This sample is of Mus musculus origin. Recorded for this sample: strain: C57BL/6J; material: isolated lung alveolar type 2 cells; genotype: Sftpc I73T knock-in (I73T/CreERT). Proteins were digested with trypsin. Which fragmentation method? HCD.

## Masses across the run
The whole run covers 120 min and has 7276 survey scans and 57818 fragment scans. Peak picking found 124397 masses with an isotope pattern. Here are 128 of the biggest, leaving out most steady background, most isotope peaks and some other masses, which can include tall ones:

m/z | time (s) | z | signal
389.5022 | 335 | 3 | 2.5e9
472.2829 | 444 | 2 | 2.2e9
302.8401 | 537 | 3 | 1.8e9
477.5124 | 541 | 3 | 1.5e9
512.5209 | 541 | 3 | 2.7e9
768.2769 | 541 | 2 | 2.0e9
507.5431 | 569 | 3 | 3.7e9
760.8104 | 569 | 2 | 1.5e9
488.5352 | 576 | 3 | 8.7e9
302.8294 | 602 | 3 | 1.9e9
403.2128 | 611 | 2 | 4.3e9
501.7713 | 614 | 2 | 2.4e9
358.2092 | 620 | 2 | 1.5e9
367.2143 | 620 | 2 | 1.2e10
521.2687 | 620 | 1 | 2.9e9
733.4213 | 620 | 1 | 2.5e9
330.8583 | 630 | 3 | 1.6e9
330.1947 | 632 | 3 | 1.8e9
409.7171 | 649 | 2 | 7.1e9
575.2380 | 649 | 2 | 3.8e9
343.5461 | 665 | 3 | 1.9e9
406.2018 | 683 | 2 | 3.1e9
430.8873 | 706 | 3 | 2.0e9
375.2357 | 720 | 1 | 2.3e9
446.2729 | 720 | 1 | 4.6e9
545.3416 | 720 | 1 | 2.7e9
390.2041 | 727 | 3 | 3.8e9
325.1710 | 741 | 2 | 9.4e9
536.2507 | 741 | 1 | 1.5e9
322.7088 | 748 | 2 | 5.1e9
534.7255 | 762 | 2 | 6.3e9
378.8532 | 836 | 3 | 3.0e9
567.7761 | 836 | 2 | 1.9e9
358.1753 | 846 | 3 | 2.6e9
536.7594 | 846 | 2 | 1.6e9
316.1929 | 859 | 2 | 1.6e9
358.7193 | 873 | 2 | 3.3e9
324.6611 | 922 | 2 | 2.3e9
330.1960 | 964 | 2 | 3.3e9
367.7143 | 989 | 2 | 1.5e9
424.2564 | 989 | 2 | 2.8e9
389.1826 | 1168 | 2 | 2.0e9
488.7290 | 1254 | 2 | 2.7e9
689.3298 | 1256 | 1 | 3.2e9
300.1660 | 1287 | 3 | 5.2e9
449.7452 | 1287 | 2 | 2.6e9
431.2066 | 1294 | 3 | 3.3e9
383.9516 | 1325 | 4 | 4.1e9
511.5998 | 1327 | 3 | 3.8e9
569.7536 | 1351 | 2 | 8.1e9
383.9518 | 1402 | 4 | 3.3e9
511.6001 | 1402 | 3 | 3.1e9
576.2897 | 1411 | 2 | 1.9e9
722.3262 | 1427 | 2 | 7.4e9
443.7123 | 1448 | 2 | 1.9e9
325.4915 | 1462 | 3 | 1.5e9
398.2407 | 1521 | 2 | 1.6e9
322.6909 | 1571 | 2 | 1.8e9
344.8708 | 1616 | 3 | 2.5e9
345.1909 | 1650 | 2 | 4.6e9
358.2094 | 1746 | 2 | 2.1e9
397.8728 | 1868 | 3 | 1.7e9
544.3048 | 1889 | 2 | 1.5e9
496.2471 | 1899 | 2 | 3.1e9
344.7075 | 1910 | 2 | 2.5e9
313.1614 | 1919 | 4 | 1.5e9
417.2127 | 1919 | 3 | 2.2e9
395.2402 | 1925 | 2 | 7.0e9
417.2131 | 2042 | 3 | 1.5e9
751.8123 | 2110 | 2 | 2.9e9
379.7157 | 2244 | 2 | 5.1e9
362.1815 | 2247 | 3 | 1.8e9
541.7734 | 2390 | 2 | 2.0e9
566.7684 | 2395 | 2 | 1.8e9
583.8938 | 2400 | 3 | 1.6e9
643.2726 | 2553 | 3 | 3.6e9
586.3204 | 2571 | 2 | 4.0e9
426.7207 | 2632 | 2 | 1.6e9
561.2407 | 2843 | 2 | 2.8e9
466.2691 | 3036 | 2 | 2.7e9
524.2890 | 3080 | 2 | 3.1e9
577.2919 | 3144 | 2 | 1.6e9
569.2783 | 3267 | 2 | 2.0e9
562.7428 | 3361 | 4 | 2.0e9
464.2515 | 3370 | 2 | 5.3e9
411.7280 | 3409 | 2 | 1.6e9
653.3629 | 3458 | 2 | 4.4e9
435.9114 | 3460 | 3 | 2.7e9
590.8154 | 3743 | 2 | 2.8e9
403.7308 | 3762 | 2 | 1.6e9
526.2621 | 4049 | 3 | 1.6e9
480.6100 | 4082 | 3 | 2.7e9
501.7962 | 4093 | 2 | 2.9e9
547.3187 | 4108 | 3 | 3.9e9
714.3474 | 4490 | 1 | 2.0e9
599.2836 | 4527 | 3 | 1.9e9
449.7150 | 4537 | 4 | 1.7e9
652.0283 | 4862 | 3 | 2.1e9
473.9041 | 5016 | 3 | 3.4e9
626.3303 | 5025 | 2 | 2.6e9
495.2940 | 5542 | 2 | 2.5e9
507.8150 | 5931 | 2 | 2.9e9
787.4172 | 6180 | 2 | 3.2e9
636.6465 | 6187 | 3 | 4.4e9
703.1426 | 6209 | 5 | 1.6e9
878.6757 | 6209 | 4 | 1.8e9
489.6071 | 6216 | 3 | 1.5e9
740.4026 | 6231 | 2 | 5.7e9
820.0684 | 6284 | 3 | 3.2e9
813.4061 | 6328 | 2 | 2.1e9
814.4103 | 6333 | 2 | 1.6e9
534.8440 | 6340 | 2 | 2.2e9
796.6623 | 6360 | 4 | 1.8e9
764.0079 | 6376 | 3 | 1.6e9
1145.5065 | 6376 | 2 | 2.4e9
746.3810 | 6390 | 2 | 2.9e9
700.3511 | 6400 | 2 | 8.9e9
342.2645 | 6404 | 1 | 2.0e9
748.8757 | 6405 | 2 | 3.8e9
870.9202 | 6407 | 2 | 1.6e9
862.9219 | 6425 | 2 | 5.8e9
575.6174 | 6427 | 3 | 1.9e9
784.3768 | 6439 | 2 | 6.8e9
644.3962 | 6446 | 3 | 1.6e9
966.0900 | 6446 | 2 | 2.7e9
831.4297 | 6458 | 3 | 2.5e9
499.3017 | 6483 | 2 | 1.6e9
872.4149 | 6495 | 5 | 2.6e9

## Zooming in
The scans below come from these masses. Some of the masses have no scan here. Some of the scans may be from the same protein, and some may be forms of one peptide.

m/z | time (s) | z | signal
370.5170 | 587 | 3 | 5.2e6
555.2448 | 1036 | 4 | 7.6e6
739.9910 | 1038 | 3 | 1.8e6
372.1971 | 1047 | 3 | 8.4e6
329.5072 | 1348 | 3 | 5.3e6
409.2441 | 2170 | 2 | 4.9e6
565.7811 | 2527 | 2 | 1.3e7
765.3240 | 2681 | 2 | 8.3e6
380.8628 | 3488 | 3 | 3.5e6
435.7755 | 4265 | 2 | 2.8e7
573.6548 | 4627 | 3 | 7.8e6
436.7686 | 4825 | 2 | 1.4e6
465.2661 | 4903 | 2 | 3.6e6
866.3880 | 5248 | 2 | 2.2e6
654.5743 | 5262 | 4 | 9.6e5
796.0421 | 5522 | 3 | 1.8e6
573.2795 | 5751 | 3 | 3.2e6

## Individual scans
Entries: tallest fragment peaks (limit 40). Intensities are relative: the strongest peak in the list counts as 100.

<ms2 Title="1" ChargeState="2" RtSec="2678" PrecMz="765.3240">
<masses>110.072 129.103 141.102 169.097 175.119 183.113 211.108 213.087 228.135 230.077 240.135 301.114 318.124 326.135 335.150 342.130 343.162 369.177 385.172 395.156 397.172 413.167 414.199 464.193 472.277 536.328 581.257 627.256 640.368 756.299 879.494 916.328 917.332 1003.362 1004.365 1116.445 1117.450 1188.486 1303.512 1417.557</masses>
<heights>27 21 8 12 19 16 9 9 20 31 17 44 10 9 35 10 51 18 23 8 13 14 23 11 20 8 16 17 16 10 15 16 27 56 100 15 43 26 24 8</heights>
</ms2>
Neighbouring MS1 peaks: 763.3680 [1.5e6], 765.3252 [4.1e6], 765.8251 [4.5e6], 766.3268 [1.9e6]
Top candidate: INDALSC(+57.02)EYEC(+57.02)R [99%]
From: Protein FAM98B (Fam98b, Q80VD1)
Marked peaks:
mz,ion
175.119,y1
335.150,y2
464.193,y3
627.256,y4
756.299,y5
916.328,y6
1003.362,y7
1116.445,y8
228.135,b2
343.162,b3
414.199,b4
318.124,y2-NH3
211.108,b2-NH3
326.135,b3-NH3
397.172,b4-NH3
301.114,int(NDA)

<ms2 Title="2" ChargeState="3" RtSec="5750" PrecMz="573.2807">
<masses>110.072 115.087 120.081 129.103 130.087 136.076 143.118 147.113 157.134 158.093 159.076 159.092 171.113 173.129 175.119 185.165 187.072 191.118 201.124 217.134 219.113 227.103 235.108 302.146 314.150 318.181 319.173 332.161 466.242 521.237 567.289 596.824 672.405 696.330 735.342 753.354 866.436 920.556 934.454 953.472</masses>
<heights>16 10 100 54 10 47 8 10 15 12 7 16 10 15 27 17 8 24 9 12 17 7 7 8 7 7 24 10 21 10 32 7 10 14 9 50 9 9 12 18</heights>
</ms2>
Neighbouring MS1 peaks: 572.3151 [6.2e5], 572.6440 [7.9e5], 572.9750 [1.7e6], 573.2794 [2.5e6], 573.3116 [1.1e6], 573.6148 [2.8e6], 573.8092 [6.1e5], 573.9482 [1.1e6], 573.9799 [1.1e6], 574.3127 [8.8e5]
Top candidate: YKDNPFSLGETFGSR [98%]
From: ADP-ribosylation factor GTPase-activating protein 2 (Arfgap2, Q99K28)
Marked peaks:
mz,ion
175.119,y1
319.173,y3
466.242,y4
567.289,y5
696.330,y6
753.354,y7
866.436,y8
953.472,y9
521.237,b4
158.093,y1-NH3
302.146,y3-NH3
735.342,y7-H2O
143.118,int(LG-CO)
159.076,int(GE-CO)
171.113,int(LG)
173.129,int(SL-CO)
187.072,int(GE)
201.124,int(SL)
235.108,int(FS)
314.150,int(PFS-H2O)
332.161,int(PFS)
120.081,immonium F
136.076,immonium Y

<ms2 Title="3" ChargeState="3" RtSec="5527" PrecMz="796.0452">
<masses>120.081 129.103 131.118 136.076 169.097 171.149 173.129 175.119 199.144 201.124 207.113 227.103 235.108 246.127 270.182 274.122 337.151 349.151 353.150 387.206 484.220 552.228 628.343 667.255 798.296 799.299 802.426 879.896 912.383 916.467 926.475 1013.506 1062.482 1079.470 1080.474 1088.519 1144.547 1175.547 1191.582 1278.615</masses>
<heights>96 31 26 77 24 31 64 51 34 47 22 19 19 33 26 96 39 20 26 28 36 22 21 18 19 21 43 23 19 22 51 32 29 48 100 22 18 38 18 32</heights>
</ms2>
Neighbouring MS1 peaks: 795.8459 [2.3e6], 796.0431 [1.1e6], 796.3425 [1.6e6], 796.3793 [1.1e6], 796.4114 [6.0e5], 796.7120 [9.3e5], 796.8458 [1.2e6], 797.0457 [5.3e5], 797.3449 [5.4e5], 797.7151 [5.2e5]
Top candidate: IC(+57.02)ILEPETGNDMSPYEAYKR [90%]
From: Envoplakin (Evpl, Q9D952)
Marked peaks:
mz,ion
175.119,y1
926.475,y7
1144.547,y9
274.122,b2
387.206,b3
1013.506,b9
246.127,a2
136.076,immonium Y
Likely interfering peptide: FSGGYPALMDC(+57.02)MNK (2+), giving b2 235.108, b4 349.151, y4 552.228, y5 667.255, y6 798.296, y9 1079.470

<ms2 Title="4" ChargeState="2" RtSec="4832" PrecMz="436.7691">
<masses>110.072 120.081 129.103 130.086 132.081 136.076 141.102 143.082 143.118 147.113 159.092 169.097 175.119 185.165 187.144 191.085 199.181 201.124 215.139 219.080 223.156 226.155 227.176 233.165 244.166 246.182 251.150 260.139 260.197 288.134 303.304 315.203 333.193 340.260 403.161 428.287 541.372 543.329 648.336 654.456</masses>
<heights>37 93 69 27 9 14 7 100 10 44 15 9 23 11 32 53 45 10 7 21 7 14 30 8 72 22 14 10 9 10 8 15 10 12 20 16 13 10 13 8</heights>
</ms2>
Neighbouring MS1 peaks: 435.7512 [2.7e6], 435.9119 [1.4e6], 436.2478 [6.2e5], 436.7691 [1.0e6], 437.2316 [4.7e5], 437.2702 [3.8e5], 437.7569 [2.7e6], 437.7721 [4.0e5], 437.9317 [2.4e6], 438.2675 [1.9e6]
Top candidate: SMLLLAPK [99%]
From: N-terminal kinase-like protein (Scyl1, Q9EQC5)
Marked peaks:
mz,ion
147.113,y1
244.166,y2
315.203,y3
428.287,y4
541.372,y5
654.456,y6
219.080,b2
129.103,y1-H2O
130.086,y1-NH3
226.155,y2-H2O
191.085,a2
340.260,int(LLL)

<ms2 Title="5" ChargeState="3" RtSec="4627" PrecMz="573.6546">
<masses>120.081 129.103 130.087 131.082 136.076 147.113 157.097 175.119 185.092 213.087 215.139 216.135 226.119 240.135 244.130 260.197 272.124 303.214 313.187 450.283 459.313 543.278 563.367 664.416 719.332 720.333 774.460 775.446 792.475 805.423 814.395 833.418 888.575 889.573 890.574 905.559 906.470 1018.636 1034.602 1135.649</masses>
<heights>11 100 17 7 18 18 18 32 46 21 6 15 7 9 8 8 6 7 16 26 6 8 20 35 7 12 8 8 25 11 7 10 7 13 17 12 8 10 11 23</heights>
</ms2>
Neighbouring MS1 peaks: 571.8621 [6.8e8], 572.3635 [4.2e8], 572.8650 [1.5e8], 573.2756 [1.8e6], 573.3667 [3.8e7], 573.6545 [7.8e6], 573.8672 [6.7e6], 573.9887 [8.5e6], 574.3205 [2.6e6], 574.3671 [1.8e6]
Top candidate: (+42.01)-AASPSKTEIQTIFKR [99%]
From: ADP-ribosylation factor GTPase-activating protein 2 (Arfgap2, Q99K28)
Marked peaks:
mz,ion
175.119,y1
303.214,y2
450.283,y3
563.367,y4
664.416,y5
792.475,y6
905.559,y7
1034.602,y8
1135.649,y9
185.092,b2
272.124,b3
814.395,b8
774.460,y6-H2O
775.446,y6-NH3
157.097,a2
244.130,a3
215.139,int(TI)
216.135,int(SK)
313.187,int(PSK)
543.278,int(PSKTE)
120.081,immonium F

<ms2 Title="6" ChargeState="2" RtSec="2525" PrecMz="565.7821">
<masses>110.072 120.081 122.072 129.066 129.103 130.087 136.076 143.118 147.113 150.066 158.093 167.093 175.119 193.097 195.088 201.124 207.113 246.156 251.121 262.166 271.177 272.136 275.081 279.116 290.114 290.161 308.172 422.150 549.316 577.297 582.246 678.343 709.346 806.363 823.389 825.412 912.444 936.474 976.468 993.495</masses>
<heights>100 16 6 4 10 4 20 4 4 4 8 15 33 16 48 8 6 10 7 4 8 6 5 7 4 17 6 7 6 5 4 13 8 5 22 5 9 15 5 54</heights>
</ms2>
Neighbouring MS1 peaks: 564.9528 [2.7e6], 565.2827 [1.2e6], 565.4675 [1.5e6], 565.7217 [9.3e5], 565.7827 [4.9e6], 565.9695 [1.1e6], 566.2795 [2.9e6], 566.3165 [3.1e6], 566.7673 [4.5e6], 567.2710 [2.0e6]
Top candidate: HGINC(+57.02)FINR [99%]
From: T-complex protein 1 subunit beta (Cct2, P80314)
Marked peaks:
mz,ion
175.119,y1
549.316,y4
709.346,y5
823.389,y6
936.474,y7
993.495,y8
195.088,b2
308.172,b3
582.246,b5
158.093,y1-NH3
272.136,y2-NH3
806.363,y6-NH3
976.468,y8-NH3
290.161,b3-H2O
167.093,a2
275.081,int(NC(+57.02))
422.150,int(NC(+57.02)F)
110.072,immonium H
120.081,immonium F

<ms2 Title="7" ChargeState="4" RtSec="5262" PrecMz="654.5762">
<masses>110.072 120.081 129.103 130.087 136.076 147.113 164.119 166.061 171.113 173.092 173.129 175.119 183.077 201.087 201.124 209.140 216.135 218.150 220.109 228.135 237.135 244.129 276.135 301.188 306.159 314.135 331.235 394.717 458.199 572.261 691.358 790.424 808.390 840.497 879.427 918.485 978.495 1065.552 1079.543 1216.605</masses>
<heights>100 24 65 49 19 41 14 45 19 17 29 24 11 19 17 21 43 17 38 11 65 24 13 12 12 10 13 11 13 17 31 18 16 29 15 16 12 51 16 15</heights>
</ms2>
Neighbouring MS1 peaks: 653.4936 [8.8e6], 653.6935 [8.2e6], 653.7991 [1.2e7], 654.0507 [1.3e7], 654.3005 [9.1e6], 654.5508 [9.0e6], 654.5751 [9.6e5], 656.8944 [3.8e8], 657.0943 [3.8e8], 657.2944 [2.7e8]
Top candidate: EALSIEPTDAWSVHTVAHVHEMR [90%]
From: Tetratricopeptide repeat protein 38 (Ttc38, A3KMP2)
Marked peaks:
mz,ion
175.119,y1
306.159,y2
572.261,y4
808.390,y6
879.427,y7
978.495,y8
1079.543,y9
1216.605,y10
201.087,b2
183.077,b2-H2O
173.092,a2
314.135,int(PTD)
110.072,immonium H

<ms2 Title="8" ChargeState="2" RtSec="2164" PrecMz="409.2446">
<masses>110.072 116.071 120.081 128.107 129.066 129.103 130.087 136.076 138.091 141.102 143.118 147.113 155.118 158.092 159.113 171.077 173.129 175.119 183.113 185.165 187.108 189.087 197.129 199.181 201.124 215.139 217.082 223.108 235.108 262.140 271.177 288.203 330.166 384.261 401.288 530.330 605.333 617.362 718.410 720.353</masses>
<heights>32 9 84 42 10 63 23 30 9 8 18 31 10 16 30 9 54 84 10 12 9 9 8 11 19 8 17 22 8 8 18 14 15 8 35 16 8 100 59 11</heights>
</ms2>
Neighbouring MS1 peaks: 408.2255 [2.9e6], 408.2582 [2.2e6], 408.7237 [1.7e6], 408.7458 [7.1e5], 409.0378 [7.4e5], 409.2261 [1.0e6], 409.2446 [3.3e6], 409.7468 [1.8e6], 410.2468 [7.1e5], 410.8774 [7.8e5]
Top candidate: VTSELLR [98%]
From: Xaa-Pro aminopeptidase 1 (Xpnpep1, Q6P1B1)
Marked peaks:
mz,ion
175.119,y1
288.203,y2
401.288,y3
530.330,y4
617.362,y5
718.410,y6
201.124,b2
158.092,y1-NH3
271.177,y2-NH3
384.261,y3-NH3
183.113,b2-H2O
173.129,a2
171.077,int(TS-H2O)
189.087,int(TS)
217.082,int(SE)
330.166,int(SEL)

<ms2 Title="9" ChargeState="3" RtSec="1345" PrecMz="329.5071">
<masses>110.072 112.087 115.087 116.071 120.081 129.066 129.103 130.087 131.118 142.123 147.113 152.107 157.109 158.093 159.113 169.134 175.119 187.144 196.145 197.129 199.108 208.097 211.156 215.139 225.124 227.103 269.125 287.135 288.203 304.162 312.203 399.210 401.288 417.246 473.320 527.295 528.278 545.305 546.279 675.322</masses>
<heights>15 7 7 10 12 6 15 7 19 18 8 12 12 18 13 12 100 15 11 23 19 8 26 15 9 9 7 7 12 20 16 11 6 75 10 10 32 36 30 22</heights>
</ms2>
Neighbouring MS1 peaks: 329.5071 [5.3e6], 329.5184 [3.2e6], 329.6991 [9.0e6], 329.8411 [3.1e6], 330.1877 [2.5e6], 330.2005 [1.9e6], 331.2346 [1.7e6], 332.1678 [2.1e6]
Top candidate: LTPEFSHR [99%]
From: Glutathione S-transferase LANCL1 (Lancl1, O89112)
Marked peaks:
mz,ion
175.119,y1
399.210,y3
546.279,y4
215.139,b2
157.109,y1-H2O
158.093,y1-NH3
197.129,b2-H2O
187.144,a2
199.108,int(TP)
227.103,int(PE)
110.072,immonium H
112.087,immonium R-NH3
120.081,immonium F

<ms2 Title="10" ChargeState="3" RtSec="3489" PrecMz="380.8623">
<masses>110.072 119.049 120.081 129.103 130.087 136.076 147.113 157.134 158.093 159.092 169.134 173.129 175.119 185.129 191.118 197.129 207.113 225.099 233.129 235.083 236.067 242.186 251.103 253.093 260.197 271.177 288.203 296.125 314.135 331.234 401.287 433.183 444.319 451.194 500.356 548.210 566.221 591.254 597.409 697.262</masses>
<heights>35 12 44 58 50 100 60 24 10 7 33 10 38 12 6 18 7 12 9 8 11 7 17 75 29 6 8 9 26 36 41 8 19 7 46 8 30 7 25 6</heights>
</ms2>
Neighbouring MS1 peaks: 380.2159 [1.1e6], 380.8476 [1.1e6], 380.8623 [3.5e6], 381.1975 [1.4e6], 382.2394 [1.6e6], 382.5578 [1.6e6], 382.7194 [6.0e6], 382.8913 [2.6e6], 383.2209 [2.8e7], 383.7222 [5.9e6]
Top candidate: DHPTDMLALK [99%]
From: Tetratricopeptide repeat protein 38 (Ttc38, A3KMP2)
Marked peaks:
mz,ion
147.113,y1
260.197,y2
331.234,y3
444.319,y4
253.093,b2
451.194,b4
566.221,b5
697.262,b6
129.103,y1-H2O
130.087,y1-NH3
242.186,y2-H2O
235.083,b2-H2O
433.183,b4-H2O
548.210,b5-H2O
225.099,a2
296.125,int(PTD-H2O)
314.135,int(PTD)
110.072,immonium H

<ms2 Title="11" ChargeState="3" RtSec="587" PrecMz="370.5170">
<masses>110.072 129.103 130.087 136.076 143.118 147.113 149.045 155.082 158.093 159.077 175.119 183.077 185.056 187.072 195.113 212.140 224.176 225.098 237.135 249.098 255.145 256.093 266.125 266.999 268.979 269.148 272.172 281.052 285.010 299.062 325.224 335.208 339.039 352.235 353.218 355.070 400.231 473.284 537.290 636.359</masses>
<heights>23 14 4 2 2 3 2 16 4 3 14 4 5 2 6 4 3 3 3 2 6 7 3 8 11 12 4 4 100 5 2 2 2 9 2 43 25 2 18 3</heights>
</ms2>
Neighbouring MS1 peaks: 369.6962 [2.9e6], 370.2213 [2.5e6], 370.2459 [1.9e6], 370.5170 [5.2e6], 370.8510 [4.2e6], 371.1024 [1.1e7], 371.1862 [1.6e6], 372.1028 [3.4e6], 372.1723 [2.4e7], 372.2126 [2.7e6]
Top candidate: EADSAVHGAPR [99%]
From: Lysosomal dipeptide transporter MFSD1 (Mfsd1, Q9DC37)
Marked peaks:
mz,ion
175.119,y1
272.172,y2
400.231,y4
537.290,y5
269.148,y5++
636.359,y6
158.093,y1-NH3
255.145,y2-NH3
183.077,b2-H2O
266.125,int(HGA)
110.072,immonium H

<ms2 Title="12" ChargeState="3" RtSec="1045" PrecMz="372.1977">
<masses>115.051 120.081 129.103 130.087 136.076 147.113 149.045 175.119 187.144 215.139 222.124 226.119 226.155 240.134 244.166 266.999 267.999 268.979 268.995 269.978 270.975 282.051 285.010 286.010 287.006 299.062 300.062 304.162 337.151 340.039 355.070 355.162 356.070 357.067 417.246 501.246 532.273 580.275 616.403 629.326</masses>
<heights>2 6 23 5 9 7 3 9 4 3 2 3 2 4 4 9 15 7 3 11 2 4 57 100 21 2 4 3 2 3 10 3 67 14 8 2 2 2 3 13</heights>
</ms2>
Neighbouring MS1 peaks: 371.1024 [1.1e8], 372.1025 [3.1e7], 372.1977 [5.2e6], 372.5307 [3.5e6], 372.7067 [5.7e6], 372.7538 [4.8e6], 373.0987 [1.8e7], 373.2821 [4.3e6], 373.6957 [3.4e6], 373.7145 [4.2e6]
Top candidate: LEKDPDLER [90%]
From: Envoplakin (Evpl, Q9D952)
Marked peaks:
mz,ion
175.119,y1
304.162,y2
417.246,y3
532.273,y4
629.326,y5
501.246,y8++
215.139,a2

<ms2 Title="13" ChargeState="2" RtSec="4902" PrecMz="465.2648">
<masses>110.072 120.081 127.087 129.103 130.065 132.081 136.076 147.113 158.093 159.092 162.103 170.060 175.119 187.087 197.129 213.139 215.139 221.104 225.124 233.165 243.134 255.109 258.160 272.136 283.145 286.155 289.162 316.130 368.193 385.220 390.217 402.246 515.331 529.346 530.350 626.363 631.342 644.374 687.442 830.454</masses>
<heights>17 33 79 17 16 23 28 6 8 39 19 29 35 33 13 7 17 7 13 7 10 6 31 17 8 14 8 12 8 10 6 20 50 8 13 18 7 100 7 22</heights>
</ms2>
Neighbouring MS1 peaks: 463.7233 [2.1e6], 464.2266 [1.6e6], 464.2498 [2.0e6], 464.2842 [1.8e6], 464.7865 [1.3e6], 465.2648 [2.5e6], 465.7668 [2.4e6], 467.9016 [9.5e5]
Top candidate: VWEILNR [99%]
From: Envoplakin (Evpl, Q9D952)
Marked peaks:
mz,ion
175.119,y1
289.162,y2
402.246,y3
515.331,y4
644.374,y5
830.454,y6
286.155,b2
158.093,y1-NH3
272.136,y2-NH3
385.220,y3-NH3
626.363,y5-H2O
258.160,a2
215.139,int(EI-CO)
225.124,int(EI-H2O)
243.134,int(EI)
316.130,int(WE)
159.092,immonium W

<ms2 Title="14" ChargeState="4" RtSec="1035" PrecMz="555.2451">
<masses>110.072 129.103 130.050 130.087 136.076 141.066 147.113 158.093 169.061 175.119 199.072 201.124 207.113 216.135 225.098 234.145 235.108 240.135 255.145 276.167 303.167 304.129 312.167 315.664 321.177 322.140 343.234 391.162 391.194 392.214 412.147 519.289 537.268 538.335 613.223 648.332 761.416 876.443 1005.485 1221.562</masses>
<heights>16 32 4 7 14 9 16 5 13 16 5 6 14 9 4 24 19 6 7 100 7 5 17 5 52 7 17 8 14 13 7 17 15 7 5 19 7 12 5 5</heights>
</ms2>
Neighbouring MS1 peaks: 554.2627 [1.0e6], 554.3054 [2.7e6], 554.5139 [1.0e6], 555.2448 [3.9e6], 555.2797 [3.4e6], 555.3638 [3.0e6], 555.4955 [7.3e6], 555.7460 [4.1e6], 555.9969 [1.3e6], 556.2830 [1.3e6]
Top candidate: QGEDNSHTQDTEDLEKDTR [99%]
From: Protein LYRIC (Mtdh, Q80WJ7)
Marked peaks:
mz,ion
175.119,y1
276.167,y2
391.194,y3
519.289,y4
648.332,y5
761.416,y6
876.443,y7
1005.485,y8
1221.562,y10
315.664,y5-H2O++
169.061,b2-NH3
412.147,b4-H2O
613.223,b6-H2O
158.093,a2
225.098,int(SH)
110.072,immonium H

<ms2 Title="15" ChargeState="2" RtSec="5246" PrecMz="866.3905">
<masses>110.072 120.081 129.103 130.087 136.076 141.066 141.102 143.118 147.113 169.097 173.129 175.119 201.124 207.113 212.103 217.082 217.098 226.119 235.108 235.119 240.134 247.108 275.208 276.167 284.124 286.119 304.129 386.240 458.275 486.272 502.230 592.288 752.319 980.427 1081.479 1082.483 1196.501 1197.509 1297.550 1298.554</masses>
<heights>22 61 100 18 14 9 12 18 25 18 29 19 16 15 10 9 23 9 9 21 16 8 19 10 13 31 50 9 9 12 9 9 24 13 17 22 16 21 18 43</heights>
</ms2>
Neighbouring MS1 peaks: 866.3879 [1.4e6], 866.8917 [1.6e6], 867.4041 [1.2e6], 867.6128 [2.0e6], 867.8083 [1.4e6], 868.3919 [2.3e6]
Top candidate: FSSITDTDIC(+57.02)NAMTR [99%]
From: DNA topoisomerase 3-beta-1 (Top3b, Q9Z321)
Marked peaks:
mz,ion
175.119,y1
276.167,y2
592.288,y5
752.319,y6
980.427,y8
1081.479,y9
1196.501,y10
1297.550,y11
235.108,b2
217.098,b2-H2O
304.129,b3-H2O
207.113,a2
120.081,immonium F
1082.483,y9 iso1
1197.509,y10 iso1

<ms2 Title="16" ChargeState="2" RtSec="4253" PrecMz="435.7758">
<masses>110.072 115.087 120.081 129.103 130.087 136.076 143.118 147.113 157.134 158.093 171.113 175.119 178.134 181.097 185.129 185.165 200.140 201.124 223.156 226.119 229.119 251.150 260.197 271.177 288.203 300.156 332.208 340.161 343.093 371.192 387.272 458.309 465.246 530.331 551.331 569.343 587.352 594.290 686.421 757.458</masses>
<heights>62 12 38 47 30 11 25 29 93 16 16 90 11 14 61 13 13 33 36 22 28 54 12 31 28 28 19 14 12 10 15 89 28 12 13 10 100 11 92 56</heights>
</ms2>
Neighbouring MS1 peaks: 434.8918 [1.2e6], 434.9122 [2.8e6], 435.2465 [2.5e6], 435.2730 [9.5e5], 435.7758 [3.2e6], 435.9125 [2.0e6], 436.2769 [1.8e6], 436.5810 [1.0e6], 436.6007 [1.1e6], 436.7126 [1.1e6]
Top candidate: LAVEAVLR [99%]
From: T-complex protein 1 subunit beta (Cct2, P80314)
Marked peaks:
mz,ion
175.119,y1
288.203,y2
387.272,y3
458.309,y4
587.352,y5
686.421,y6
757.458,y7
185.129,b2
158.093,y1-NH3
271.177,y2-NH3
569.343,y5-H2O
157.134,a2
143.118,int(AV-CO)
171.113,int(AV)
201.124,int(VE-CO)
229.119,int(VE)
300.156,int(AVE)
371.192,int(AVEA)

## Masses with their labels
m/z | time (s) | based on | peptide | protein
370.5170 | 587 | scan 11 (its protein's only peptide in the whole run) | EADSAVHGAPR | Mfsd1 (rests on one peptide)
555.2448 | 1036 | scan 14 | QGEDNSHTQDTEDLEKDTR | Mtdh
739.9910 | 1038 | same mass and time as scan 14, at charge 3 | QGEDNSHTQDTEDLEKDTR | Mtdh
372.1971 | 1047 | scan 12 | LEKDPDLER | Evpl
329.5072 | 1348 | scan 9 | LTPEFSHR | Lancl1
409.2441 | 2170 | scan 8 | VTSELLR | Xpnpep1
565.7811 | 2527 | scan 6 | HGINC(+57.02)FINR | Cct2
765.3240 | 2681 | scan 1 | INDALSC(+57.02)EYEC(+57.02)R | Fam98b
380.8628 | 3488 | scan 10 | DHPTDMLALK | Ttc38
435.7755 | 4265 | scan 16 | LAVEAVLR | Cct2
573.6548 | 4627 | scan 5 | (+42.01)-AASPSKTEIQTIFKR | Arfgap2
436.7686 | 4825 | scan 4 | SMLLLAPK | Scyl1
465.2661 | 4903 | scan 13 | VWEILNR | Evpl
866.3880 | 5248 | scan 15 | FSSITDTDIC(+57.02)NAMTR | Top3b
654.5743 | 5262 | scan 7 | EALSIEPTDAWSVHTVAHVHEMR | Ttc38
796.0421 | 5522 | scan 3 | IC(+57.02)ILEPETGNDMSPYEAYKR | Evpl
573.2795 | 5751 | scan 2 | YKDNPFSLGETFGSR | Arfgap2

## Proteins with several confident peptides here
- Scans 2 and 5: 2 peptides of ADP-ribosylation factor GTPase-activating protein 2 (Arfgap2, Q99K28). These scans cover residues 2-16 and 357-371 of its 520 residues.
- Scans 3, 12 and 13: 3 peptides of Envoplakin (Evpl, Q9D952). These scans cover residues 1469-1477, 1540-1546 and 1687-1706 of its 2035 residues.
- Scans 6 and 16: 2 peptides of T-complex protein 1 subunit beta (Cct2, P80314). These scans cover residues 182-189 and 285-293 of its 535 residues.
- Scans 7 and 10: 2 peptides of Tetratricopeptide repeat protein 38 (Ttc38, A3KMP2). These scans cover residues 133-142 and 201-223 of its 465 residues.